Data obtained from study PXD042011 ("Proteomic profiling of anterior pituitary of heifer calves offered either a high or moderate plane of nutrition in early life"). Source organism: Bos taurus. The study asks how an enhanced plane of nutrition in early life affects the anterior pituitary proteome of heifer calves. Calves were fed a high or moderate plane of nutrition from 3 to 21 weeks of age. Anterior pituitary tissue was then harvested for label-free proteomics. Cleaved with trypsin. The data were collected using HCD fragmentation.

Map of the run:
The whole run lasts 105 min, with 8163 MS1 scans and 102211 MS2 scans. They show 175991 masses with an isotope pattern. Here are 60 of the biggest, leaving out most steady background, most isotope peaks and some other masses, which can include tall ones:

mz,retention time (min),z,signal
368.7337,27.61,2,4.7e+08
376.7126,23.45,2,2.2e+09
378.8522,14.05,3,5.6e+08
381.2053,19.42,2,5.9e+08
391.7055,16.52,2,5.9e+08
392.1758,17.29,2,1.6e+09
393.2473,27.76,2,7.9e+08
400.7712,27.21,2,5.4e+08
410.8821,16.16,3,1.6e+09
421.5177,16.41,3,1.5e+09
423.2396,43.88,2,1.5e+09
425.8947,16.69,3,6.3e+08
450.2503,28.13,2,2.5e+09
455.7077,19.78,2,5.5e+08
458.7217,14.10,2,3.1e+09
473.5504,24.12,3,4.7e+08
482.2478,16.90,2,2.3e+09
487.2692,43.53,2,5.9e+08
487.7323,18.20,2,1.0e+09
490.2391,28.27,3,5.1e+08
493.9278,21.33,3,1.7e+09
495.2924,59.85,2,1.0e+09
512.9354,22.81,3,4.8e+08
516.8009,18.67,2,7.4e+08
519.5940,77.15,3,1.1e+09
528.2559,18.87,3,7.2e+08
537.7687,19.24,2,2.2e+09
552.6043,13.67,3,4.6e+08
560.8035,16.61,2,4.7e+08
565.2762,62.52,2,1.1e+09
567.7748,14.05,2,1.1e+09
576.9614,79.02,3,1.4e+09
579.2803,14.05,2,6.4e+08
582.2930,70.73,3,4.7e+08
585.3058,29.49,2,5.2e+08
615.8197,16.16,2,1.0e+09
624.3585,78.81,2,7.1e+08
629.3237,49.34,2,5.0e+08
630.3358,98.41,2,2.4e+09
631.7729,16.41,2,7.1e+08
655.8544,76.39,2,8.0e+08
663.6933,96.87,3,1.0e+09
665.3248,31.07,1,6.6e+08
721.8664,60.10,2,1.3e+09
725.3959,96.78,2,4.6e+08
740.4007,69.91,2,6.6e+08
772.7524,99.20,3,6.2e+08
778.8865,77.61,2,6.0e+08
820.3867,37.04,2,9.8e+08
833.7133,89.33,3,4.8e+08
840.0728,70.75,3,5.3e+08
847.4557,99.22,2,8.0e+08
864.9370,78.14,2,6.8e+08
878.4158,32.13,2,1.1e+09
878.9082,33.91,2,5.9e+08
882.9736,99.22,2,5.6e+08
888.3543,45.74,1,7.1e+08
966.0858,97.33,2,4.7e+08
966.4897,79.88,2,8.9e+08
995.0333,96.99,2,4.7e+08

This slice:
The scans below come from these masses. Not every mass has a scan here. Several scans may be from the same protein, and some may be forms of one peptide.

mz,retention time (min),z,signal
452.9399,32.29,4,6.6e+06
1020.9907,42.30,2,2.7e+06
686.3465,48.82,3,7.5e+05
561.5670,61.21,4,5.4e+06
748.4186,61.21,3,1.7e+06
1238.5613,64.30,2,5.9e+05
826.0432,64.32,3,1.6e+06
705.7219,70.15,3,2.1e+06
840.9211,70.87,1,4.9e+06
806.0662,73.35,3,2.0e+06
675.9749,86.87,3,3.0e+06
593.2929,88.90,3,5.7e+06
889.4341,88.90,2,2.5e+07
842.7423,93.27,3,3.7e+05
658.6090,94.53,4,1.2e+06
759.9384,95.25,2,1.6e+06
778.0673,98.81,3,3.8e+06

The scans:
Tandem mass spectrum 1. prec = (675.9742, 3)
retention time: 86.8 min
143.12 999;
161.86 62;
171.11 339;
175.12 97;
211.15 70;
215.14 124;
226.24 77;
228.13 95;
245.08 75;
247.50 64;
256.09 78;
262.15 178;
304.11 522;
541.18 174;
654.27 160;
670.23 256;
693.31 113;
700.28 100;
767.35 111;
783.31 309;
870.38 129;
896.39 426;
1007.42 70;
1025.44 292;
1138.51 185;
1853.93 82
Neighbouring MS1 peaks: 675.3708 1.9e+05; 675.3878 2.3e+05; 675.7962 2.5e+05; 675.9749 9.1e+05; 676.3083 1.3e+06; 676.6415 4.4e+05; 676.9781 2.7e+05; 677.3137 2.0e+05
Peaks accounted for: 175.12 -> y1 +R, 262.15 -> y2 +S, 670.23 -> y3 +C[+305.0682], 783.31 -> y4 +I, 896.39 -> y5 +I, 1025.44 -> y6 +E, 1138.51 -> y7 +I, 171.11 -> b2 +GL, 228.13 -> b3 +G, 870.38 -> b9-H2O, 143.12 -> a2, 245.08 -> internal DE
Call: GLGTDEDSLIEIIC[+305.0682]SR
Chance of being right: 90%

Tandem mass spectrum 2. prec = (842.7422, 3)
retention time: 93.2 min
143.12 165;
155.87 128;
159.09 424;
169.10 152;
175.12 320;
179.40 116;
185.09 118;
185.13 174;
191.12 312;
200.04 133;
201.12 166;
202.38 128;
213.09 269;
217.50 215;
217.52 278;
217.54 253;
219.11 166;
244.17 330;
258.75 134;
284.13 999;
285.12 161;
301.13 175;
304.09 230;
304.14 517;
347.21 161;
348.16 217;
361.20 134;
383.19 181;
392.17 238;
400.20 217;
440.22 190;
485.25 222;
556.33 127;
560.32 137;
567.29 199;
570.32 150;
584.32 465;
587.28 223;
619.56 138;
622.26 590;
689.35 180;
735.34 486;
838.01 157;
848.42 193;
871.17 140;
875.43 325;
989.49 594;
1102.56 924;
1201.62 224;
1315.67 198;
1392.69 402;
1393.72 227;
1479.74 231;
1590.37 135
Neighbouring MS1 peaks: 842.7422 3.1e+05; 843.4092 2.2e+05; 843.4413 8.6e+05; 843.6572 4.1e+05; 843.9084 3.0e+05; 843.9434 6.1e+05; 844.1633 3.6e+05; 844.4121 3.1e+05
Peaks accounted for: 175.12 -> y1 +R, 361.20 -> y2 +W, 1479.74 -> y12, 213.09 -> b2 +DP, 284.13 -> b3 +A, 383.19 -> b4 +V, 440.22 -> b5 +G, 587.28 -> b6 +F, 185.09 -> a2, 159.09 -> imm. W
Call: DPAVGFMETVSPGYSIHTYLWR
Chance of being right: 90%
Likely interfering peptide: AIWNVINWENVTAR (2+, m/z 843.44): 185.13 -> b2, 347.21 -> y3, 560.32 -> y5, 584.32 -> b5, 875.43 -> y7, 1102.56 -> y9, 1315.67 -> y11

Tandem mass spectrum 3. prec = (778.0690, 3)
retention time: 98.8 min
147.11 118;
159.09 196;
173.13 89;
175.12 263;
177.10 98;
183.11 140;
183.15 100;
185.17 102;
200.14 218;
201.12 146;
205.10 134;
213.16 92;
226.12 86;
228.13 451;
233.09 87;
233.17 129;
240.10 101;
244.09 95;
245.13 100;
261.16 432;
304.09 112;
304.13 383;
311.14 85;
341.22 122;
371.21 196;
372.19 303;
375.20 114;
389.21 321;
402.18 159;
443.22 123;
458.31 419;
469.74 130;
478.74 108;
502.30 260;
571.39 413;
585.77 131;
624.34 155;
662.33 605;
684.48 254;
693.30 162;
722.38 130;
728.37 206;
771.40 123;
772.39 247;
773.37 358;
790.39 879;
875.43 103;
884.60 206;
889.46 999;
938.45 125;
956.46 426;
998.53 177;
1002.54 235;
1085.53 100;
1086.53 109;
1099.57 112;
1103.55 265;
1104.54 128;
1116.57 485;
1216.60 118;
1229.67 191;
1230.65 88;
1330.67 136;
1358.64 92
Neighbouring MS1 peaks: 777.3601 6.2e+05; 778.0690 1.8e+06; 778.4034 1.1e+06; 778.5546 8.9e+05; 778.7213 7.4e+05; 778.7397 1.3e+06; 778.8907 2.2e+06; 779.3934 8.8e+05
Peaks accounted for: 147.11 -> y1 +K, 261.16 -> y2 +N, 389.21 -> y3 +Q, 502.30 -> y4 +I, 662.33 -> y5 +C[+57.0215], 790.39 -> y6 +Q, 889.46 -> y7 +V, 1002.54 -> y8 +L, 1116.57 -> y9 +N, 1229.67 -> y10 +L, 771.40 -> b7, 443.22 -> b8++ +N, 956.46 -> b9 +A, 478.74 -> b9++, 1103.55 -> b10 +F, 1330.67 -> b12 +LN, 722.38 -> b13++ +L, 371.21 -> y3-H2O, 372.19 -> y3-NH3, 773.37 -> y6-NH3, 1099.57 -> y9-NH3, 624.34 -> b6-H2O, 938.45 -> b9-H2O, 469.74 -> b9-H2O++, 1085.53 -> b10-H2O, 201.12 -> a2, 772.39 -> precursor-NH3+++, 185.17 -> internal LV-CO, 200.14 -> internal LN-CO, 213.16 -> internal LV, 228.13 -> internal LN, 244.09 -> internal EN, 341.22 -> internal LNL, 375.20 -> internal FLN, 402.18 -> internal QC[+57.0215]I, 1086.53 -> b10-H2O isotope
Call: EVKGDLENAFLNLVQC[+57.0215]IQNK
Chance of being right: 99%

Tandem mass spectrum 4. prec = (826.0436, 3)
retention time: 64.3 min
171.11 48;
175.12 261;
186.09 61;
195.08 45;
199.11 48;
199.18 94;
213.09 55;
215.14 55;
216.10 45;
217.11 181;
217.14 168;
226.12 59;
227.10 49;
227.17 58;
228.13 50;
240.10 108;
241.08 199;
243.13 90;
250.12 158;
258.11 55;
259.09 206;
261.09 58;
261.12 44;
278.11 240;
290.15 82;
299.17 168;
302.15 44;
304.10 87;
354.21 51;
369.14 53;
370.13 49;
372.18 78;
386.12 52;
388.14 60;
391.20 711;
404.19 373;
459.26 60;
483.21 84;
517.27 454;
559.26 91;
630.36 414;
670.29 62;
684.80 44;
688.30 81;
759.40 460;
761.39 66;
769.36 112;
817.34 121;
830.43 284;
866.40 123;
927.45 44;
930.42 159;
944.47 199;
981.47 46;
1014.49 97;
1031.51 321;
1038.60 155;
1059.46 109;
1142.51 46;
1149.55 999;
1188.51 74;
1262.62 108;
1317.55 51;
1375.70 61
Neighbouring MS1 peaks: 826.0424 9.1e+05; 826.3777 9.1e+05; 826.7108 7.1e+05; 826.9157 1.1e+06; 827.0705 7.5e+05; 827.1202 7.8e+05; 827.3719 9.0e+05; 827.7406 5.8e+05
Peaks accounted for: 175.12 -> y1 +R, 290.15 -> y2 +D, 404.19 -> y3 +N, 517.27 -> y4 +L, 630.36 -> y5 +L, 759.40 -> y6 +E, 830.43 -> y7 +A, 944.47 -> y8 +N, 1031.51 -> y9 +S, 171.11 -> b2 +LG, 299.17 -> b3 +Q, 559.26 -> b5 +ME, 688.30 -> b6 +E, 817.34 -> b7 +E, 930.42 -> b8 +L, 1059.46 -> b9 +E, 1188.51 -> b10 +E, 1317.55 -> b11 +E, 927.45 -> y8-NH3, 1014.49 -> y9-NH3, 670.29 -> b6-H2O, 186.09 -> internal GQ, 199.18 -> internal LL-CO, 215.14 -> internal EL-CO, 216.10 -> internal QS, 227.17 -> internal LL, 228.13 -> internal LN, 240.10 -> internal EQ-H2O, 241.08 -> internal EE-H2O, 243.13 -> internal EL, 258.11 -> internal EQ, 259.09 -> internal EE, 261.09 -> internal ME, 372.18 -> internal EEL, 388.14 -> internal EEE
Call: LGQMEEELEEEQSNAELLNDR
Chance of being right: 99%

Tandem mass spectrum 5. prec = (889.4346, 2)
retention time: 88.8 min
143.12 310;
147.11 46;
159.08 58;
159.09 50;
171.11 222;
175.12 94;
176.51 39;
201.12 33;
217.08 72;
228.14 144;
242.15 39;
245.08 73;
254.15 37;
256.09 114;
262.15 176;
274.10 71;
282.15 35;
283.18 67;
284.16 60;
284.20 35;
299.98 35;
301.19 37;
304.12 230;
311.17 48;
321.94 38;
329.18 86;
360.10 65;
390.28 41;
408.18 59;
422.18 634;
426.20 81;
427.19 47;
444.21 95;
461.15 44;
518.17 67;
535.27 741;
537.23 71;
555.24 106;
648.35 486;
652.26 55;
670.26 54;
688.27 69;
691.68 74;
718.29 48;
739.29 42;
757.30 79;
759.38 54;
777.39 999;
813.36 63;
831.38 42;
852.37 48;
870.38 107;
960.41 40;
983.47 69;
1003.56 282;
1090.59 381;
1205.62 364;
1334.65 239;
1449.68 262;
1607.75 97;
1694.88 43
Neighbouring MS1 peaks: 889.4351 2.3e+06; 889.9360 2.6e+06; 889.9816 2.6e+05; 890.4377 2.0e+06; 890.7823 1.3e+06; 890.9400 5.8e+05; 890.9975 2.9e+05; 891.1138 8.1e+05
Compared with scan 1, the neutral mass is about 248.05 Da lighter. The peaks in common include that scan's b2, b3, y1 and y2. Moved by the same mass: scan 1's y3 to 422.18, y4 to 535.27, y5 to 648.35, y6 to 777.39.
Peaks accounted for: 175.12 -> y1 +R, 262.15 -> y2 +S, 422.18 -> y3 +C[+57.0215], 535.27 -> y4 +I, 648.35 -> y5 +I, 777.39 -> y6 +E, 1003.56 -> y8 +LI, 1090.59 -> y9 +S, 1205.62 -> y10 +D, 1334.65 -> y11 +E, 1449.68 -> y12 +D, 1607.75 -> y14 +GT, 171.11 -> b2 +GL, 228.14 -> b3 +G, 329.18 -> b4 +T, 444.21 -> b5 +D, 688.27 -> b7 +ED, 759.38 -> y6-H2O, 311.17 -> b4-H2O, 426.20 -> b5-H2O, 555.24 -> b6-H2O, 670.26 -> b7-H2O, 757.30 -> b8-H2O, 870.38 -> b9-H2O, 983.47 -> b10-H2O, 143.12 -> a2, 301.19 -> a4, 159.08 -> internal GT, 201.12 -> internal SL, 217.08 -> internal TD, 245.08 -> internal DE, 256.09 -> internal GTD-H2O, 274.10 -> internal GTD, 360.10 -> internal DED, 461.15 -> internal TDED
Call: GLGTDEDSLIEIIC[+57.0215]SR
Chance of being right: 99%

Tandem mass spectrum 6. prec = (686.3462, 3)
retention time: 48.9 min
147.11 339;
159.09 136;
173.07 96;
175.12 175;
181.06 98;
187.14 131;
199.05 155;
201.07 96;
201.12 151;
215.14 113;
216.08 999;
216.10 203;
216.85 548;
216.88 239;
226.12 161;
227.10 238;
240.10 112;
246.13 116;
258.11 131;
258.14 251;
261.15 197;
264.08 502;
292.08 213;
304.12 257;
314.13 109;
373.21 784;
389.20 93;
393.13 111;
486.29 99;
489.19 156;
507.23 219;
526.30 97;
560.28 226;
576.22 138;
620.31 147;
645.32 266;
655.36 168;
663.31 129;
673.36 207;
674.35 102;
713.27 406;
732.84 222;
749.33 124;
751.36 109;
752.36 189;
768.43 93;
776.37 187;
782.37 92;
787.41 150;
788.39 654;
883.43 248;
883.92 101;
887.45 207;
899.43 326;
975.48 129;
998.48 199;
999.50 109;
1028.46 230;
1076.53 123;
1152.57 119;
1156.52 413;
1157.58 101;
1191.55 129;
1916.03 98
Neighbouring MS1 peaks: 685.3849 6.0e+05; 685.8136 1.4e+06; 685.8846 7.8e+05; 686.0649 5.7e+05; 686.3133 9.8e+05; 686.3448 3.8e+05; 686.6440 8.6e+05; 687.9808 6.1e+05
Peaks accounted for: 175.12 -> y1 +R, 560.28 -> y4 +EQQ, 673.36 -> y5 +L, 788.39 -> y6 +D, 887.45 -> y7 +V, 526.30 -> b4, 655.36 -> b5 +E, 768.43 -> b6 +L, 998.48 -> b8 +DD, 1152.57 -> b10-H2O
Call: RLQQELDDATVDLEQQR
Chance of being right: 99%

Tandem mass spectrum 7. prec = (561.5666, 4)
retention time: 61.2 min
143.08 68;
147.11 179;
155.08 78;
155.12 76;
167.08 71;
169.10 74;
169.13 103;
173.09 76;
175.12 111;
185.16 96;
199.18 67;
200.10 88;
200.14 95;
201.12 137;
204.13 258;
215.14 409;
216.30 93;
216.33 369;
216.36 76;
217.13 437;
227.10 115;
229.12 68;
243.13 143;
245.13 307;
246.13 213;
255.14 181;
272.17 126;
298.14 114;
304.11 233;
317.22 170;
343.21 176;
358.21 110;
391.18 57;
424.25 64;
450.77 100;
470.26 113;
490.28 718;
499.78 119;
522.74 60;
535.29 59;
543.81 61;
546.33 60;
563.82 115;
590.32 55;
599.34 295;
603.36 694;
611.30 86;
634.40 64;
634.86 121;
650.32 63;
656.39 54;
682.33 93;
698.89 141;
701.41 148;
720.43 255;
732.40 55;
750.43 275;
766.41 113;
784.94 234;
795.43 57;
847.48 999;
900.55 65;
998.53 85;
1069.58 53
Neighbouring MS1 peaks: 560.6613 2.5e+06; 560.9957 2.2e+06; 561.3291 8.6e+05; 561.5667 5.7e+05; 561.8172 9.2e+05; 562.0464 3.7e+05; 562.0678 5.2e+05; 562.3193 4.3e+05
Peaks accounted for: 175.12 -> y1 +R, 272.17 -> y2 +P, 343.21 -> y3 +A, 490.28 -> y4 +F, 603.36 -> y5 +L, 750.43 -> y6 +F, 847.48 -> y7 +P, 424.25 -> y7++, 200.14 -> b2 +KA, 900.55 -> b9, 450.77 -> b9++, 563.82 -> b11++ +PE, 599.34 -> b12++ +A, 634.86 -> b13++ +A, 698.89 -> b14++ +Q, 255.14 -> y2-NH3, 143.08 -> internal AA, 155.08 -> internal PG, 169.10 -> internal AP, 200.10 -> internal AQ, 217.13 -> internal PF-CO, 227.10 -> internal PE, 245.13 -> internal PF, 298.14 -> internal PEA, 358.21 -> internal PFL
Call: KAPPRPGPVPEAAQPFLFAPR
Chance of being right: 99%

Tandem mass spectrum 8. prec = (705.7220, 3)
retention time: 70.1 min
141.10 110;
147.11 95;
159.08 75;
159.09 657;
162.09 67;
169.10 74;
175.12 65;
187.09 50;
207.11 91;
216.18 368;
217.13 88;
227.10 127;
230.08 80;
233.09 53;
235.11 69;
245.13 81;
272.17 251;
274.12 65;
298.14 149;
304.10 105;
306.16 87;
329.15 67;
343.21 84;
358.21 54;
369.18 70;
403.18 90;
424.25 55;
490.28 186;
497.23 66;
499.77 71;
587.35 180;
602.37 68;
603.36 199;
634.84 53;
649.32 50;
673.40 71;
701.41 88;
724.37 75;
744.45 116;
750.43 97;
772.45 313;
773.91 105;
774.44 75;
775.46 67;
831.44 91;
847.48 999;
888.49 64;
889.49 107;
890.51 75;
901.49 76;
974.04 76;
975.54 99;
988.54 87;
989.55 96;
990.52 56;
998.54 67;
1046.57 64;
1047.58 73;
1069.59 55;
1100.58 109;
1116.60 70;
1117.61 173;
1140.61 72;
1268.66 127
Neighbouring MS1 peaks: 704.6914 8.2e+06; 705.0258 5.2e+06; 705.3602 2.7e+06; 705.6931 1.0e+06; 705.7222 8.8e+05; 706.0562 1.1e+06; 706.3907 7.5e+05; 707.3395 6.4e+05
Relative to scan 7, the neutral mass is about 128.09 Da lighter. Shared peaks include that scan's y1, y2, y3, y4, y5, y6, y7 and y7++. Moved by the same mass, divided by the ion's charge: scan 7's b9 to 772.45 (b8 here), b11++ to 499.77 (b10++ here), b14++ to 634.84 (b13++ here).
Peaks accounted for: 175.12 -> y1 +R, 272.17 -> y2 +P, 343.21 -> y3 +A, 490.28 -> y4 +F, 603.36 -> y5 +L, 750.43 -> y6 +F, 847.48 -> y7 +P, 424.25 -> y7++, 975.54 -> y8 +Q, 1046.57 -> y9 +A, 1117.61 -> y10 +A, 974.04 -> y18++, 169.10 -> b2 +AP, 772.45 -> b8, 998.54 -> b10 +PE, 499.77 -> b10++, 1069.59 -> b11 +A, 1140.61 -> b12 +A, 1268.66 -> b13 +Q, 634.84 -> b13++, 1100.58 -> y10-NH3, 141.10 -> a2, 744.45 -> a8, 217.13 -> internal PF-CO, 227.10 -> internal PE, 245.13 -> internal PF, 298.14 -> internal PEA, 358.21 -> internal PFL, 369.18 -> internal PEAA, 497.23 -> internal PEAAQ, 1047.58 -> y9 isotope
Call: APPRPGPVPEAAQPFLFAPR
Chance of being right: 99%

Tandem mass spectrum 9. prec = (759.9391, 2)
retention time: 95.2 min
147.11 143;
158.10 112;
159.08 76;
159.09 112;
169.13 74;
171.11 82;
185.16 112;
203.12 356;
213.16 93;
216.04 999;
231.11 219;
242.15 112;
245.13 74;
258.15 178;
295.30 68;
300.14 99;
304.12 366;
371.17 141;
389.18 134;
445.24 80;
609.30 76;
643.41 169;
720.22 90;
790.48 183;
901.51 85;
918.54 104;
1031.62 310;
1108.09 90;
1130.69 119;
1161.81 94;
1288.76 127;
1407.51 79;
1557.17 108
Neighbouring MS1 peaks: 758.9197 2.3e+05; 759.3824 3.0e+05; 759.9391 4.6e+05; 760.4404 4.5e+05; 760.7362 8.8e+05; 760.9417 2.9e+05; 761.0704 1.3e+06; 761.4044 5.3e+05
Peaks accounted for: 147.11 -> y1 +K, 643.41 -> y6, 790.48 -> y7 +F, 918.54 -> y8 +Q, 1031.62 -> y9 +L, 1130.69 -> y10 +V, 1288.76 -> y12 +SA, 231.11 -> b2 +MV, 389.18 -> b4 +SA, 901.51 -> y8-NH3, 300.14 -> b3-H2O, 371.17 -> b4-H2O, 203.12 -> a2, 159.08 -> internal SA, 171.11 -> internal AV, 185.16 -> internal VL-CO, 213.16 -> internal VL, 242.15 -> internal LQ, 258.15 -> internal VSA
Call: MVSAVLQFGNIVLK
Chance of being right: 99%

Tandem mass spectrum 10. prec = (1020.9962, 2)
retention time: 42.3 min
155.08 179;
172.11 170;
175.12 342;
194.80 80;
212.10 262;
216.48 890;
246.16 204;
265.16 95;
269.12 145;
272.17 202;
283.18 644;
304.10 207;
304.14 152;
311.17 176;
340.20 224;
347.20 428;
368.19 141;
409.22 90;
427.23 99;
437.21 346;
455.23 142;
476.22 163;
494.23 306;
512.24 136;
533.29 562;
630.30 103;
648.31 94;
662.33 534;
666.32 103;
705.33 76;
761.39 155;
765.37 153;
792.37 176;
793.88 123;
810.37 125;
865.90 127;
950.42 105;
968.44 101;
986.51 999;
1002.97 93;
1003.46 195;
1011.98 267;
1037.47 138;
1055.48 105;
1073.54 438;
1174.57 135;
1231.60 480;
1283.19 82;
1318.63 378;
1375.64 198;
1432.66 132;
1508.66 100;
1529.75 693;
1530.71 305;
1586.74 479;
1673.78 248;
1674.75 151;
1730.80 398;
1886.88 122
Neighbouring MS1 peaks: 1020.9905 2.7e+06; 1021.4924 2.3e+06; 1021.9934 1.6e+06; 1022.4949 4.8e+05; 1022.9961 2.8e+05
Peaks accounted for: 175.12 -> y1 +R, 246.16 -> y2 +A, 347.20 -> y3 +T, 533.29 -> y4 +W, 662.33 -> y5 +E, 761.39 -> y6 +V, 986.51 -> y8 +PQ, 1073.54 -> y9 +S, 1174.57 -> y10 +T, 1231.60 -> y11 +G, 1318.63 -> y12 +S, 1375.64 -> y13 +G, 1432.66 -> y14 +G, 1529.75 -> y15 +P, 765.37 -> y15++, 1586.74 -> y16 +G, 793.88 -> y16++, 1673.78 -> y17 +S, 1730.80 -> y18 +G, 865.90 -> y18++, 1886.88 -> y20 +GV, 155.08 -> b2 +GP, 212.10 -> b3 +G, 311.17 -> b4 +V, 368.19 -> b5 +G, 455.23 -> b6 +S, 512.24 -> b7 +G, 666.32 -> b9 +PG, 810.37 -> b11 +GS, 968.44 -> b13 +GT, 1055.48 -> b14 +S, 437.21 -> b6-H2O, 494.23 -> b7-H2O, 648.31 -> b9-H2O, 705.33 -> b10-H2O, 792.37 -> b11-H2O, 950.42 -> b13-H2O, 1037.47 -> b14-H2O, 283.18 -> a4, 340.20 -> a5, 427.23 -> a6, 1011.98 -> precursor-H2O++, 269.12 -> internal GPGG
Call: GPGVGSGPGGSGTSPQVEWTAR
Chance of being right: 90%

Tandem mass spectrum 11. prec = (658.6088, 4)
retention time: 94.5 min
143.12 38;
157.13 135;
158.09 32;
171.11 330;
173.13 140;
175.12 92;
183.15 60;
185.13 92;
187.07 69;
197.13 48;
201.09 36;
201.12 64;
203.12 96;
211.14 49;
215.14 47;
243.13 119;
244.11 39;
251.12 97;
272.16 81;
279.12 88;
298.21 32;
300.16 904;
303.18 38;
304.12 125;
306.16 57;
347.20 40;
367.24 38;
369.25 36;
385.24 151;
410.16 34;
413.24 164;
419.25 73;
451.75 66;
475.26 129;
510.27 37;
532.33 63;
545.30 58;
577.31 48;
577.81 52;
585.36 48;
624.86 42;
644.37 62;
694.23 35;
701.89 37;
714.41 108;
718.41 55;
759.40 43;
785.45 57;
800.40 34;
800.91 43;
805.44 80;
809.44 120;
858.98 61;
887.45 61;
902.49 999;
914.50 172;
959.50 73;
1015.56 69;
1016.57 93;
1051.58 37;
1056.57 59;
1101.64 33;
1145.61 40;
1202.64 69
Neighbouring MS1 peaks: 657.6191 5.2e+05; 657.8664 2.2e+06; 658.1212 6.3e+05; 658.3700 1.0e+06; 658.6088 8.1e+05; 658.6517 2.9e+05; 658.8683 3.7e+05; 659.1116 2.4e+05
Peaks accounted for: 175.12 -> y1 +R, 347.20 -> y3 +TA, 475.26 -> y4 +Q, 902.49 -> y8, 809.44 -> y14++, 858.98 -> y15++ +V, 585.36 -> b5, 714.41 -> b6 +E, 785.45 -> b7 +A, 914.50 -> b8 +E, 158.09 -> y1-NH3, 800.91 -> y14-NH3++, 300.16 -> internal AEV
Call: TRLTLEAEVSELRTELSNLQTAR as its M+1 isotope
Chance of being right: 90%

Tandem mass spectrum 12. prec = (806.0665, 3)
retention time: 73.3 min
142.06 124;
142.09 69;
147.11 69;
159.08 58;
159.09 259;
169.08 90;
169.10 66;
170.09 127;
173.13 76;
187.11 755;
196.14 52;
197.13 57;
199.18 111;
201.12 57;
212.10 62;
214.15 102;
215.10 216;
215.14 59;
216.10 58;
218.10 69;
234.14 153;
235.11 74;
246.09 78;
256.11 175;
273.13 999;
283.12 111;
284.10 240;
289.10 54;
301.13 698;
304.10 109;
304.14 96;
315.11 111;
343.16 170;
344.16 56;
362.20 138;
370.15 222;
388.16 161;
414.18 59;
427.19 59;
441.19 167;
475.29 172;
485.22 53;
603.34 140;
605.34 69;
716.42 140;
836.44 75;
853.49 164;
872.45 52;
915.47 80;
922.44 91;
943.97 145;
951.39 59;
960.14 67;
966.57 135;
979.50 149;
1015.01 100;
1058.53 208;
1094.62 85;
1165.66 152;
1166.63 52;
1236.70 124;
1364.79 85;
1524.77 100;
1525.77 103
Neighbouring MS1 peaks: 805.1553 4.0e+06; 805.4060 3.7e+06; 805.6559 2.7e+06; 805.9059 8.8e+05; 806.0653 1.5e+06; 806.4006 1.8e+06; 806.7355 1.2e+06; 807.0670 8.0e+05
Peaks accounted for: 147.11 -> y1 +K, 234.14 -> y2 +S, 362.20 -> y3 +Q, 475.29 -> y4 +L, 603.34 -> y5 +Q, 716.42 -> y6 +L, 853.49 -> y7 +H, 966.57 -> y8 +L, 1094.62 -> y9 +Q, 1165.66 -> y10 +A, 1236.70 -> y11 +A, 1364.79 -> y12 +Q, 1524.77 -> y13 +C[+57.0215], 836.44 -> y14++ +F, 915.47 -> y16++ +SA, 943.97 -> y17++ +G, 979.50 -> y18++ +A, 1015.01 -> y19++ +A, 1058.53 -> y20++ +S, 301.13 -> b2 +NW, 388.16 -> b3 +S, 283.12 -> b2-H2O, 284.10 -> b2-NH3, 370.15 -> b3-H2O, 441.19 -> b4-H2O, 273.13 -> a2, 159.08 -> internal SA, 289.10 -> internal C[+57.0215]Q, 159.09 -> imm. W, 1525.77 -> y13 isotope
Call: NWSAAGSAFC[+57.0215]QAAQLHLQLQSK
Chance of being right: 99%

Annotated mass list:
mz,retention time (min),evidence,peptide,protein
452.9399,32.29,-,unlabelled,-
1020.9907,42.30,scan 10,GPGVGSGPGGSGTSPQVEWTAR,MYH14
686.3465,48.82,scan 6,RLQQELDDATVDLEQQR,MYH14
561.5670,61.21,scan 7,KAPPRPGPVPEAAQPFLFAPR,MYH14
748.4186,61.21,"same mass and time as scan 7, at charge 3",KAPPRPGPVPEAAQPFLFAPR,MYH14
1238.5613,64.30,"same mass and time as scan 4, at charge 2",LGQMEEELEEEQSNAELLNDR,MYH14
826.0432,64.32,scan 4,LGQMEEELEEEQSNAELLNDR,MYH14
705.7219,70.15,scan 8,APPRPGPVPEAAQPFLFAPR,MYH14
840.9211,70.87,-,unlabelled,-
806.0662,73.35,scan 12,NWSAAGSAFC[+57.0215]QAAQLHLQLQSK,a variant or close relative of NAPA
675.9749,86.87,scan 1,GLGTDEDSLIEIIC[+305.0682]SR,ANXA2
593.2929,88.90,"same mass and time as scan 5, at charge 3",GLGTDEDSLIEIIC[+57.0215]SR,ANXA2
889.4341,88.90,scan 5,GLGTDEDSLIEIIC[+57.0215]SR,ANXA2
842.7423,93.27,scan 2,DPAVGFMETVSPGYSIHTYLWR,GBA1
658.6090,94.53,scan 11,TRLTLEAEVSELRTELSNLQTAR as its M+1 isotope,MYH14
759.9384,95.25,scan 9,MVSAVLQFGNIVLK,MYH14
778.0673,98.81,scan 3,EVKGDLENAFLNLVQC[+57.0215]IQNK,ANXA2

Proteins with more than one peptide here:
- Scans 1, 3 and 5: 2 peptides of Annexin A2 (ANXA2, P04272). These scans cover residues 120-135 and 247-266 of its 339 residues.
- Scans 4, 6, 7, 8, 9, 10 and 11: 7 peptides of Myosin heavy chain 14 (MYH14, A0AAA9S4Q7). These scans cover residues 98-140, 463-476, 1337-1359, 1536-1552 and 1850-1870 of its 2093 residues.